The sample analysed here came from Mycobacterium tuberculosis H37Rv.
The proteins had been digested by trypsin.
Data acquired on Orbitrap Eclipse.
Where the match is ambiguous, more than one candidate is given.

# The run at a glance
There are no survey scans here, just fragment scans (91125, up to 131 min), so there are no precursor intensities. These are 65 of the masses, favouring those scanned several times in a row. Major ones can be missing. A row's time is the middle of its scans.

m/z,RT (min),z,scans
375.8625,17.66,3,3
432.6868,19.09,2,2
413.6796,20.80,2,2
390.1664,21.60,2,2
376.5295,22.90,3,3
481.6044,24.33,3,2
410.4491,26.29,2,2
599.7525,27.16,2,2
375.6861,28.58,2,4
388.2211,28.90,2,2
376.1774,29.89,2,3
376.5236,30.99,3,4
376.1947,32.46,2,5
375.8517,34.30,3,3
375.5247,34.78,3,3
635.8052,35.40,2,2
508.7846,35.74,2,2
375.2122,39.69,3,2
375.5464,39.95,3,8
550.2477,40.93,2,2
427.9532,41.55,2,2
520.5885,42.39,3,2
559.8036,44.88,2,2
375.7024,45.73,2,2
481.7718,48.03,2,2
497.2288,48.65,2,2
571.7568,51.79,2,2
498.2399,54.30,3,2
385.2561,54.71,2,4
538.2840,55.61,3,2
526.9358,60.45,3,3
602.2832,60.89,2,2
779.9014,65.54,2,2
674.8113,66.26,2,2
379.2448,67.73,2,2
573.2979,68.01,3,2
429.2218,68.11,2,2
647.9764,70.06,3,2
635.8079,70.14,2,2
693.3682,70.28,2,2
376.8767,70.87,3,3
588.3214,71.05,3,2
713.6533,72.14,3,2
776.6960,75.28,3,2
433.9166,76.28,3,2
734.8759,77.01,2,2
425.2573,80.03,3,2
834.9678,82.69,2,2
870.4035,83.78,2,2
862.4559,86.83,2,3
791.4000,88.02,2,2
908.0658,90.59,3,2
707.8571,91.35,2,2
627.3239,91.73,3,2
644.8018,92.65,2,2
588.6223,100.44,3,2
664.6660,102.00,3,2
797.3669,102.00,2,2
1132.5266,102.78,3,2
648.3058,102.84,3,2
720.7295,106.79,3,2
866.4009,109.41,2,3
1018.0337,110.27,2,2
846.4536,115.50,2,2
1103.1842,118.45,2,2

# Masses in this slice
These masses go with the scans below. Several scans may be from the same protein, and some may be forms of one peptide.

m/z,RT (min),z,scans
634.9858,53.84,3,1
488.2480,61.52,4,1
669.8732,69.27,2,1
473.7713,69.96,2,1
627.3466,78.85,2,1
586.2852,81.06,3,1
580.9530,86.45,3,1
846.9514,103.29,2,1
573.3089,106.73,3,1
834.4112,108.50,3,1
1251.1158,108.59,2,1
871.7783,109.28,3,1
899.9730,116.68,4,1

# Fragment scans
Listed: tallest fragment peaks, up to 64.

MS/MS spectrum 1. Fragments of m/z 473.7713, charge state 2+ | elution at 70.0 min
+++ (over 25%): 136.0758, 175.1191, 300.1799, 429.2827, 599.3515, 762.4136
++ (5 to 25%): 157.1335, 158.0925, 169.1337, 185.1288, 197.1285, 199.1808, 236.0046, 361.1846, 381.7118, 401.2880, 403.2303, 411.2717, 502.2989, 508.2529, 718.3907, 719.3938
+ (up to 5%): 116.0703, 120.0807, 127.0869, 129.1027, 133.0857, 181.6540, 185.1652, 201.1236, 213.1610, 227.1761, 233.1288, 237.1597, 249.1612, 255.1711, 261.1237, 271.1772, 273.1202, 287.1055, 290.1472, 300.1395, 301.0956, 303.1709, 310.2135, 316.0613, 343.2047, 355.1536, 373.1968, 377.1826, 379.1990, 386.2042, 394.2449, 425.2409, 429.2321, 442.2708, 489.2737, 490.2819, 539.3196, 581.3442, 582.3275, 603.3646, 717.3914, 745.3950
What each peak is: 175.1191 = y1 +R; 290.1472 = y2 +D; 403.2303 = y3 +L; 502.2989 = y4 +V; 599.3515 = y5 +P; 300.1799 = y5^2; 762.4136 = y6 +Y; 381.7118 = y6^2; 185.1288 = b2 +AL; 158.0925 = y1-NH3; 273.1202 = y2-NH3; 386.2042 = y3-NH3; 581.3442 = y5-H2O; 582.3275 = y5-NH3; 745.3950 = y6-NH3; 373.1968 = y6-NH3^2; 157.1335 = a2; 169.1337 = int. PV-CO; 185.1652 = int. VL-CO; 197.1285 = int. PV; 213.1610 = int. VL; 233.1288 = int. YP-CO; 261.1237 = int. YP; 310.2135 = int. PVL; 425.2409 = int. PVLD; 136.0758 = imm(Y)
Putative peptide: ALYPVLDR (firm, 99%)
From: Uncharacterized protein Rv1708 (Rv1708, P9WLT1)

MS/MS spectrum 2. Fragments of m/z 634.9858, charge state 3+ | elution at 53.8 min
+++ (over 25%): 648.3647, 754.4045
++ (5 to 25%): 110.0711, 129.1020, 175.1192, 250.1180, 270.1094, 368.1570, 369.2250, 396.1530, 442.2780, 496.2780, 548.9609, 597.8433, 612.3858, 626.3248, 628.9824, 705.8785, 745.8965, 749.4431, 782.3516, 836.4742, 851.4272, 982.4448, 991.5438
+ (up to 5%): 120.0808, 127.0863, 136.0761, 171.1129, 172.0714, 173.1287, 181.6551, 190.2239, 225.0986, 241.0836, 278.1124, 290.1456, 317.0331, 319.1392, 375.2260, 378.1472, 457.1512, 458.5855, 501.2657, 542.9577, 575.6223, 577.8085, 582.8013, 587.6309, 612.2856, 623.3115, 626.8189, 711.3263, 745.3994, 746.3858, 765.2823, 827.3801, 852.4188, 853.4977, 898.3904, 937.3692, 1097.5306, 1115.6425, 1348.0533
What each peak is: 175.1192 = y1 +R; 369.2250 = y3 +PP; 853.4977 = y8; 597.8433 = y12^2; 648.3647 = y13^2 +T; 705.8785 = y14^2 +D; 754.4045 = y15^2 +P; 548.9609 = y16^3 +H; 396.1530 = b3 +[Acetyl]-TDH; 937.3692 = b9; 836.4742 = y8-NH3; 745.3994 = y15-H2O^2; 745.8965 = y15-NH3^2; 241.0836 = b2-H2O; 368.1570 = a3; 628.9824 = prec-H2O^3; 171.1129 = int. GI; 172.0714 = int. GN; 110.0711 = imm(H)
Putative peptide: [Acetyl]-TDHPDTGNGIGLTGRPPR (good, 90%)
From: Uncharacterized protein Rv1708 (Rv1708, P9WLT1)

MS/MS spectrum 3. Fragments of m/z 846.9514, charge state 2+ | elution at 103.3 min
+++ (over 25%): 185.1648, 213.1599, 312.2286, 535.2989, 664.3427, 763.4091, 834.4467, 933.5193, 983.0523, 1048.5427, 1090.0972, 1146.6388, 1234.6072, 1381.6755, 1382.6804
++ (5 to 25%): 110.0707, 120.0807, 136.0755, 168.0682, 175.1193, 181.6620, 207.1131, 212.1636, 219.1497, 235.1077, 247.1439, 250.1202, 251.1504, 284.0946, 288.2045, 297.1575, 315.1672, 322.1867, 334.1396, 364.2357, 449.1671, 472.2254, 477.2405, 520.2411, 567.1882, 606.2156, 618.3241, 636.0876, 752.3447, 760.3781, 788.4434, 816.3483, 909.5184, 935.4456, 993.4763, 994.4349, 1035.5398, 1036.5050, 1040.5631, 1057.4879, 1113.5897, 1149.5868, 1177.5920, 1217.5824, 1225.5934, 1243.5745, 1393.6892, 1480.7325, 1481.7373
What each peak is: 175.1193 = y1 +R; 322.1867 = y2 +F; 535.2989 = y5 +GGV; 664.3427 = y6 +E; 763.4091 = y7 +V; 834.4467 = y8 +A; 933.5193 = y9 +V; 1048.5427 = y10 +D; 1177.5920 = y11 +E; 1234.6072 = y12 +G; 1381.6755 = y13 +F; 1480.7325 = y14 +V; 213.1599 = b2 +VL; 312.2286 = b3 +V; 1217.5824 = y12-NH3; 185.1648 = a2; 219.1497 = int. VF-CO; 247.1439 = int. VF; 334.1396 = int. FGE; 449.1671 = int. FGED; 120.0807 = imm(F); 1382.6804 = y13+i; 1481.7373 = y14+i
Putative peptide: VLVFGEDVAVEGGVFR (firm, 99%)
From: 3-methyl-2-oxobutanoate dehydrogenase subunit beta (bkdB, P9WIS1)

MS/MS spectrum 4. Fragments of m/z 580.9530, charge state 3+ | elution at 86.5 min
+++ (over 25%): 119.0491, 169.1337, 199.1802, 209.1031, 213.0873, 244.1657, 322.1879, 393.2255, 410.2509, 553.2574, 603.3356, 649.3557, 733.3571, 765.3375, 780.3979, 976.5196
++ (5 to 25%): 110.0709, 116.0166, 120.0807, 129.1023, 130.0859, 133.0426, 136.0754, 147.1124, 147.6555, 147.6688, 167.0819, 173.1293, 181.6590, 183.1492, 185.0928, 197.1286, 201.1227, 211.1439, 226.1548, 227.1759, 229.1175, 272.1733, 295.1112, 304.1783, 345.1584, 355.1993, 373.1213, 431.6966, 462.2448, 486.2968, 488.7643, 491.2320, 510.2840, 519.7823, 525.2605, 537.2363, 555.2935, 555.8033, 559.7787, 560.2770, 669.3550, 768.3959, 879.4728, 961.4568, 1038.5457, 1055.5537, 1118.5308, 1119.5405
What each peak is: 147.1124 = y1 +K; 244.1657 = y2 +P; 486.2968 = y4 +LE; 649.3557 = y5 +Y; 780.3979 = y6 +M; 879.4728 = y7 +V; 976.5196 = y8 +P; 488.7643 = y8^2; 209.1031 = b2 +HA; 322.1879 = b3 +I; 393.2255 = b4 +A; 553.2574 = b5 +C[Carbamidomethyl]; 765.3375 = b7 +PD; 431.6966 = b8^2 +P; 961.4568 = b9 +V; 129.1023 = y1-H2O; 130.0859 = y1-NH3; 226.1548 = y2-H2O; 355.1993 = y3-H2O; 304.1783 = b3-H2O; 525.2605 = a5; 169.1337 = int. PV-CO; 185.0928 = int. PD-CO; 197.1286 = int. PV; 213.0873 = int. PD; 295.1112 = int. MY; 345.1584 = int. IAC[Carbamidomethyl]; 373.1213 = int. C[Carbamidomethyl]PD; 491.2320 = int. PVMY; 537.2363 = int. MYLE; 733.3571 = int. PVMYLE; 110.0709 = imm(H); 133.0426 = imm(C(cam)); 136.0754 = imm(Y)
Putative peptide: HAIAC[Carbamidomethyl]PDPVMYLEPK (firm, 99%)
From: 3-methyl-2-oxobutanoate dehydrogenase subunit beta (bkdB, P9WIS1)

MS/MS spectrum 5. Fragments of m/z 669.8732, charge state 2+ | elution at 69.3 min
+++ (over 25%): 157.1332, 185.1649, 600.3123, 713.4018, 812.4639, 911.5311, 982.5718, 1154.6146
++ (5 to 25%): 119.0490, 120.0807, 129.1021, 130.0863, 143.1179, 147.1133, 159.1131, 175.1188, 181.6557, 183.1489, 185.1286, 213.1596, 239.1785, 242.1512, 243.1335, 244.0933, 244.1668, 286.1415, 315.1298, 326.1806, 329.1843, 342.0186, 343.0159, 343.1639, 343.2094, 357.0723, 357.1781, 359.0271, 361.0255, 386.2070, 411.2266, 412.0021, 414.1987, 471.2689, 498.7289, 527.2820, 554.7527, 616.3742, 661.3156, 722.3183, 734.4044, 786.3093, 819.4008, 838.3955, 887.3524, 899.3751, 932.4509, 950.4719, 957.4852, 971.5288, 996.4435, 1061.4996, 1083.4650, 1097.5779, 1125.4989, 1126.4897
What each peak is: 175.1188 = y1 +R; 343.2094 = y3 +PA; 471.2689 = y4 +Q; 600.3123 = y5 +E; 713.4018 = y6 +L; 812.4639 = y7 +V; 911.5311 = y8 +V; 982.5718 = y9 +A; 1154.6146 = y11 +GD; 185.1286 = b2 +AL; 242.1512 = b3 +G; 357.1781 = b4 +D; 527.2820 = b6 +AV; 326.1806 = y3-NH3; 157.1332 = a2; 329.1843 = a4; 185.1649 = int. VL-CO; 213.1596 = int. VL; 243.1335 = int. LE; 244.0933 = int. GDA; 286.1415 = int. LGD; 343.1639 = int. GDAV
Putative peptide: ALGDAVVLEQPAR (firm, 99%)
From: Uncharacterized protein Rv1501 (Rv1501, P9WI91)

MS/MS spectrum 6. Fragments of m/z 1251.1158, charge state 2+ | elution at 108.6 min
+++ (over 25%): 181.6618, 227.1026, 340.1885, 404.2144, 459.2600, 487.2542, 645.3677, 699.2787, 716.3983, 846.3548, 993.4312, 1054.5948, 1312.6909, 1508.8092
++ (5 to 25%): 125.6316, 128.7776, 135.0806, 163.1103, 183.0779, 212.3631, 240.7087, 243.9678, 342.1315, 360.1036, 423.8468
What each peak is: 404.2144 = y4; 645.3677 = y6 +QI; 716.3983 = y7 +A; 1054.5948 = y11; 1312.6909 = y14 +GNS; 1508.8092 = y16 +PV; 360.1036 = b3 +DED; 699.2787 = b6 +PEL; 846.3548 = b7 +F; 993.4312 = b8 +F; 227.1026 = int. PE; 340.1885 = int. PEL; 342.1315 = int. EDP; 487.2542 = int. PELF
Putative peptide: DEDPELFFPVGNSGPALAQIADAK (good, 90%)
From: Transcriptional regulator WhiB1 (whiB1, P9WF43)

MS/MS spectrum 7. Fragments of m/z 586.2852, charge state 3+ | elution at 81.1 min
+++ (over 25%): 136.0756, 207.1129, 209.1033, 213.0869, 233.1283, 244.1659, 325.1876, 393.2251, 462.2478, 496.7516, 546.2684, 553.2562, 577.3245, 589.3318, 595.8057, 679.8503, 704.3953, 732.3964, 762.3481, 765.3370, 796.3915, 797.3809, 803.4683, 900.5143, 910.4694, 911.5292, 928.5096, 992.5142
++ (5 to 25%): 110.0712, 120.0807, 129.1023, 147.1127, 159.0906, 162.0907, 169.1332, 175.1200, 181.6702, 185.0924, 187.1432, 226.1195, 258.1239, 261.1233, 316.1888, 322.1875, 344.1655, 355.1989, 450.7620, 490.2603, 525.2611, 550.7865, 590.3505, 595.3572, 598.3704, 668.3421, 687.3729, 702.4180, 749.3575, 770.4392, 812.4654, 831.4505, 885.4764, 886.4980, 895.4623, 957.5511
Against scan 4, this peptide measures about 16.00 Da heavier. Recurring here: that scan's b2, b3, b4, b5, b7, y1 and y2. Moved by the same mass: scan 4's y6 to 796.3915, y7 to 895.4623, y8 to 992.5142.
What each peak is: 147.1127 = y1 +K; 244.1659 = y2 +P; 796.3915 = y6; 895.4623 = y7 +V; 992.5142 = y8 +P; 209.1033 = b2 +HA; 322.1875 = b3 +I; 393.2251 = b4 +A; 553.2562 = b5 +C[Carbamidomethyl]; 765.3370 = b7 +PD; 129.1023 = y1-H2O; 355.1989 = y3-H2O; 732.3964 = y6-CH4SO; 928.5096 = y8-CH4SO; 525.2611 = a5; 344.1655 = int. PVM[Oxidation]; 749.3575 = int. PVM[Oxidation]YLE; 110.0712 = imm(H); 136.0756 = imm(Y)
Putative peptide: HAIAC[Carbamidomethyl]PDPVM[Oxidation]YLEPK (firm, 99%)
From: 3-methyl-2-oxobutanoate dehydrogenase subunit beta (bkdB, P9WIS1)

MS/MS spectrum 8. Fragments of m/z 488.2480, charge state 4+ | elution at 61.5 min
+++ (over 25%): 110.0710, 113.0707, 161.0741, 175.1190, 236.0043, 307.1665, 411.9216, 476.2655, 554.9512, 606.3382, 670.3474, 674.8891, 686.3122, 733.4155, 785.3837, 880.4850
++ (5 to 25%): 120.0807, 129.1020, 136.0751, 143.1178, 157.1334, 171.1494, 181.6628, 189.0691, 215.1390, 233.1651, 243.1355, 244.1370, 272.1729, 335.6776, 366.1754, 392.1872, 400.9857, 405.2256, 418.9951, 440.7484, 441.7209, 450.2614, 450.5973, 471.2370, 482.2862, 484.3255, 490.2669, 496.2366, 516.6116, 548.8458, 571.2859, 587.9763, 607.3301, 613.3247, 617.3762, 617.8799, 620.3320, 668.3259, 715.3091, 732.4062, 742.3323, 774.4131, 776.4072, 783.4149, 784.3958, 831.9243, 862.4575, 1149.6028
What each peak is: 175.1190 = y1 +R; 405.2256 = y3 +MV; 476.2655 = y4 +A; 613.3247 = y5 +H; 307.1665 = y5^2; 670.3474 = y6 +G; 335.6776 = y6^2; 880.4850 = y8 +PI; 440.7484 = y8^2; 774.4131 = y14^2; 516.6116 = y14^3; 831.9243 = y15^2 +D; 554.9512 = y15^3; 587.9763 = y16^3 +V; 189.0691 = b2 +GM; 161.0741 = a2; 110.0710 = imm(H)
Putative peptide: GMVDTSRPEPPIGHAMVR (firm, 99%)
From: 3-methyl-2-oxobutanoate dehydrogenase subunit beta (bkdB, P9WIS1)

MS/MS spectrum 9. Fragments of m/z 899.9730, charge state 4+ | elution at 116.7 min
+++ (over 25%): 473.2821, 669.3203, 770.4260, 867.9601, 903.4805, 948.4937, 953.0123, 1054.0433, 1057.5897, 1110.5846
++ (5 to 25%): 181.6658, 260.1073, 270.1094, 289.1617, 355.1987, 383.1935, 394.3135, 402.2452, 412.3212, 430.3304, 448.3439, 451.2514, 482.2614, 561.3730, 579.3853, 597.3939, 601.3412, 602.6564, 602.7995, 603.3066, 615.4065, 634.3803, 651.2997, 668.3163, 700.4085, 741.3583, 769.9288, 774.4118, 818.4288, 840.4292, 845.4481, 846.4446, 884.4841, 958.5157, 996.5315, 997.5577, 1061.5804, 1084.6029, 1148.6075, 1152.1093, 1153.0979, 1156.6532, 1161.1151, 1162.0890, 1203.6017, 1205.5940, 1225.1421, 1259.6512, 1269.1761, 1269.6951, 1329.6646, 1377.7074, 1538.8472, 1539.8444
What each peak is: 289.1617 = y2 +NR; 402.2452 = y3 +I; 473.2821 = y4 +A; 601.3412 = y5 +Q; 700.4085 = y6 +V; 948.4937 = y8 +TM[Oxidation]; 1061.5804 = y9 +L; 1148.6075 = y10 +S; 1377.7074 = y12 +TQ; 818.4288 = b15^2; 867.9601 = b16^2 +V; 903.4805 = b17^2 +A; 602.6564 = b17^3; 953.0123 = b18^2 +V; 996.5315 = b19^2 +S; 1054.0433 = b20^2 +D; 1110.5846 = b21^2 +I; 1161.1151 = b22^2 +T; 774.4118 = b22^3; 1225.1421 = b23^2 +Q; 1259.6512 = y11-NH3; 383.1935 = b7-NH3^2; 602.7995 = b11-NH3^2; 1152.1093 = b22-H2O^2; 603.3066 = b11-NH3^2+i
Putative peptide: TQIADRPARPDETLAVAVSDITQSLTM[Oxidation]VQAINR (firm, 99%)
From: 3-methyl-2-oxobutanoate dehydrogenase subunit beta (bkdB, P9WIS1)
Another precursor seems to contribute: VC[Carbamidomethyl]PGDIVVLDVLDLDR (2+), giving 260.1073 = b2; 741.3583 = b7; 840.4292 = b8; 958.5157 = y8; 1057.5897 = y9; 1156.6532 = y10; 1538.8472 = y14

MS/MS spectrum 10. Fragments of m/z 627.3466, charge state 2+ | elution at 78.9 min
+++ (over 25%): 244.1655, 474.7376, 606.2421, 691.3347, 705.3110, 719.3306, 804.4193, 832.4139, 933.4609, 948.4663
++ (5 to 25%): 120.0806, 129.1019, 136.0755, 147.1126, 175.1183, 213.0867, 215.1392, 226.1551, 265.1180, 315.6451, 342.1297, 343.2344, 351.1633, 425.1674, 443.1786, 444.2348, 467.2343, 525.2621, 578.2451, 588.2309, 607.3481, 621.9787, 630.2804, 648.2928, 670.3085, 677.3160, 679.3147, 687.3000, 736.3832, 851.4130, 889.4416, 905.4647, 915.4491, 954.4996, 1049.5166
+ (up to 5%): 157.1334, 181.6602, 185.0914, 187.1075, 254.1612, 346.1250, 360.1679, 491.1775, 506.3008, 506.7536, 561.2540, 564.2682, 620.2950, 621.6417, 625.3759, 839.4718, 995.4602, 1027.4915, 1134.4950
What each peak is: 175.1183 = y1 +R; 625.3759 = y5; 839.4718 = y7 +DV; 954.4996 = y8 +D; 187.1075 = b2 +VS
Putative peptide: VSIDDVLIHSR (good, 90%)
From: Uncharacterized protein Rv1708 (Rv1708, P9WLT1)

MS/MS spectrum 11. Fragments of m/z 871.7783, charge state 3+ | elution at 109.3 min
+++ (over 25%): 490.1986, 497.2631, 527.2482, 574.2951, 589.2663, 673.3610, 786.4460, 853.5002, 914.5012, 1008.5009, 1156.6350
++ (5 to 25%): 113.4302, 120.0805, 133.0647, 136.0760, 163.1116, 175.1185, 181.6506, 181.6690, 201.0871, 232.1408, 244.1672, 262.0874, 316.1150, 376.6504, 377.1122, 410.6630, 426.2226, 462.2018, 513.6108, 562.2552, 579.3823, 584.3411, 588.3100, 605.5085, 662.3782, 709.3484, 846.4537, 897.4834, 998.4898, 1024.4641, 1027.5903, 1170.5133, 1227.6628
What each peak is: 175.1185 = y1 +R; 232.1408 = y2 +G; 574.2951 = y5 +NEV; 673.3610 = y6 +V; 786.4460 = y7 +L; 914.5012 = y8 +Q; 1027.5903 = y9 +I; 1156.6350 = y10 +E; 1227.6628 = y11 +A; 262.0874 = b2 +NM[Oxidation]; 377.1122 = b3 +D; 490.1986 = b4 +L; 589.2663 = b5 +V; 897.4834 = y8-NH3; 709.3484 = b7-CH4SO; 462.2018 = a4; 201.0871 = int. AE; 527.2482 = int. PSNID
Putative peptide: NM[Oxidation]DLVPSNIDLSAAEIQLVNEVGR (firm, 99%)
From: Uncharacterized protein Rv1708 (Rv1708, P9WLT1)

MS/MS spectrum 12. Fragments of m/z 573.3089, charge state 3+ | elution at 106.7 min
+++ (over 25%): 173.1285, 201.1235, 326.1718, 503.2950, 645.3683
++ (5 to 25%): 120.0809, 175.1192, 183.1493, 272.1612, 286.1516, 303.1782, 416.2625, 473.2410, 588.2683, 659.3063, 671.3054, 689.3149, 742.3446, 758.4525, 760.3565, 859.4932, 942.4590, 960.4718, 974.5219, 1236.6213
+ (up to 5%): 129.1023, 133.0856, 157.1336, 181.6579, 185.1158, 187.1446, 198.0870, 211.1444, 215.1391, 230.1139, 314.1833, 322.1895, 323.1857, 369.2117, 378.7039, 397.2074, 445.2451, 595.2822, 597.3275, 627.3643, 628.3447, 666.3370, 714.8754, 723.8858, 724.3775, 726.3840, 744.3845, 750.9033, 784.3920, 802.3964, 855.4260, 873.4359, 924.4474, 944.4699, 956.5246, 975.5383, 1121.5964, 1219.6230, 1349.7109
What each peak is: 175.1192 = y1 +R; 303.1782 = y2 +Q; 416.2625 = y3 +I; 503.2950 = y4 +S; 645.3683 = y6 +AA; 323.1857 = y6^2; 758.4525 = y7 +I; 859.4932 = y8 +T; 974.5219 = y9 +D; 1121.5964 = y10 +F; 1236.6213 = y11 +D; 1349.7109 = y12 +L; 723.8858 = y13^2 +P; 201.1235 = b2 +SL; 272.1612 = b3 +A; 369.2117 = b4 +P; 597.3275 = b6 +LD; 744.3845 = b7 +F; 960.4718 = b9 +DT; 286.1516 = y2-NH3; 627.3643 = y6-H2O; 628.3447 = y6-NH3; 314.1833 = y6-H2O^2; 956.5246 = y9-H2O; 714.8754 = y13-H2O^2; 726.3840 = b7-H2O; 942.4590 = b9-H2O; 173.1285 = a2; 183.1493 = int. PL-CO; 187.1446 = int. TI-CO; 211.1444 = int. PL; 215.1391 = int. TI; 230.1139 = int. AAS; 326.1718 = int. PLD; 397.2074 = int. APLD; 473.2410 = int. PLDF; 588.2683 = int. PLDFD; 689.3149 = int. PLDFDT; 120.0809 = imm(F)
Putative peptide: SLAPLDFDTIAASIQR (firm, 99%)
From: 3-methyl-2-oxobutanoate dehydrogenase subunit beta (bkdB, P9WIS1)

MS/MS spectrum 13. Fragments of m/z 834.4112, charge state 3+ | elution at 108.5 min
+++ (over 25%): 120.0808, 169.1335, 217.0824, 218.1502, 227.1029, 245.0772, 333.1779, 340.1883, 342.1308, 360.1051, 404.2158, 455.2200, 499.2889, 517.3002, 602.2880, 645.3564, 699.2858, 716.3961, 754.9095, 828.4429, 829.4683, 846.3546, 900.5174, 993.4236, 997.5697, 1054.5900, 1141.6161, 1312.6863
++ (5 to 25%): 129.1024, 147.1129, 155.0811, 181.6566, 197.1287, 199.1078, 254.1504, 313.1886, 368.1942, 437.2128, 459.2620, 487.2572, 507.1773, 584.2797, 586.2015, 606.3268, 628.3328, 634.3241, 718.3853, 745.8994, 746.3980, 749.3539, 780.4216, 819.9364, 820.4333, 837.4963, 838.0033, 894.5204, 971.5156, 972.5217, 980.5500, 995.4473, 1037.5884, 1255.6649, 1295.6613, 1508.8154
The same neutral mass as scan 6, at another charge and at about the same time. The peaks in common include that scan's b7, b8, y4, y6, y7, y11, y14 and y16.
What each peak is: 147.1129 = y1 +K; 218.1502 = y2 +A; 333.1779 = y3 +D; 404.2158 = y4 +A; 517.3002 = y5 +I; 645.3564 = y6 +Q; 716.3961 = y7 +A; 900.5174 = y9 +AL; 997.5697 = y10 +P; 499.2889 = y10^2; 1054.5900 = y11 +G; 1141.6161 = y12 +S; 1255.6649 = y13 +N; 628.3328 = y13^2; 1312.6863 = y14 +G; 1508.8154 = y16 +PV; 754.9095 = y16^2; 828.4429 = y17^2 +F; 245.0772 = b2 +DE; 360.1051 = b3 +D; 586.2015 = b5 +PE; 699.2858 = b6 +L; 846.3546 = b7 +F; 993.4236 = b8 +F; 129.1024 = y1-H2O; 980.5500 = y10-NH3; 1295.6613 = y14-NH3; 745.8994 = y16-H2O^2; 746.3980 = y16-NH3^2; 819.9364 = y17-NH3^2; 217.0824 = a2; 155.0811 = int. GP; 169.1335 = int. PV-CO; 197.1287 = int. PV; 199.1078 = int. PE-CO; 227.1029 = int. PE; 254.1504 = int. PVG; 313.1886 = int. LAQ; 340.1883 = int. PEL; 342.1308 = int. EDP; 368.1942 = int. PVGN; 487.2572 = int. PELF; 634.3241 = int. PELFF; 120.0808 = imm(F); 820.4333 = y17-NH3^2+i
Putative peptide: DEDPELFFPVGNSGPALAQIADAK (firm, 99%)
From: Transcriptional regulator WhiB1 (whiB1, P9WF43)

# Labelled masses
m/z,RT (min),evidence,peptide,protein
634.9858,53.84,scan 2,[Acetyl]-TDHPDTGNGIGLTGRPPR,Rv1708
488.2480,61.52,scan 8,GMVDTSRPEPPIGHAMVR,bkdB
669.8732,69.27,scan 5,ALGDAVVLEQPAR,Rv1501
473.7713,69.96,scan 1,ALYPVLDR,Rv1708
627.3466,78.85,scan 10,VSIDDVLIHSR,Rv1708
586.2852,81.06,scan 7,HAIAC[Carbamidomethyl]PDPVM[Oxidation]YLEPK,bkdB
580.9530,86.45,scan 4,HAIAC[Carbamidomethyl]PDPVMYLEPK,bkdB
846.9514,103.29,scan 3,VLVFGEDVAVEGGVFR,bkdB
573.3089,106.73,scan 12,SLAPLDFDTIAASIQR,bkdB
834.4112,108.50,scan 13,DEDPELFFPVGNSGPALAQIADAK,whiB1
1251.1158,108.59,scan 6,DEDPELFFPVGNSGPALAQIADAK,whiB1
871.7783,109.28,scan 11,NM[Oxidation]DLVPSNIDLSAAEIQLVNEVGR,Rv1708
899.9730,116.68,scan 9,TQIADRPARPDETLAVAVSDITQSLTM[Oxidation]VQAINR,bkdB

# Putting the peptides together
- Scans 1, 2, 10 and 11: 4 peptides of Uncharacterized protein Rv1708 (Rv1708, P9WLT1). These scans cover residues 33-50, 131-141, 144-167 and 174-181 of its 318 residues.
- Scans 3, 4, 7, 8, 9 and 12: 5 peptides of 3-methyl-2-oxobutanoate dehydrogenase subunit beta (bkdB, P9WIS1). These scans cover residues 2-34, 46-61, 182-196, 203-220 and 260-275 of its 348 residues.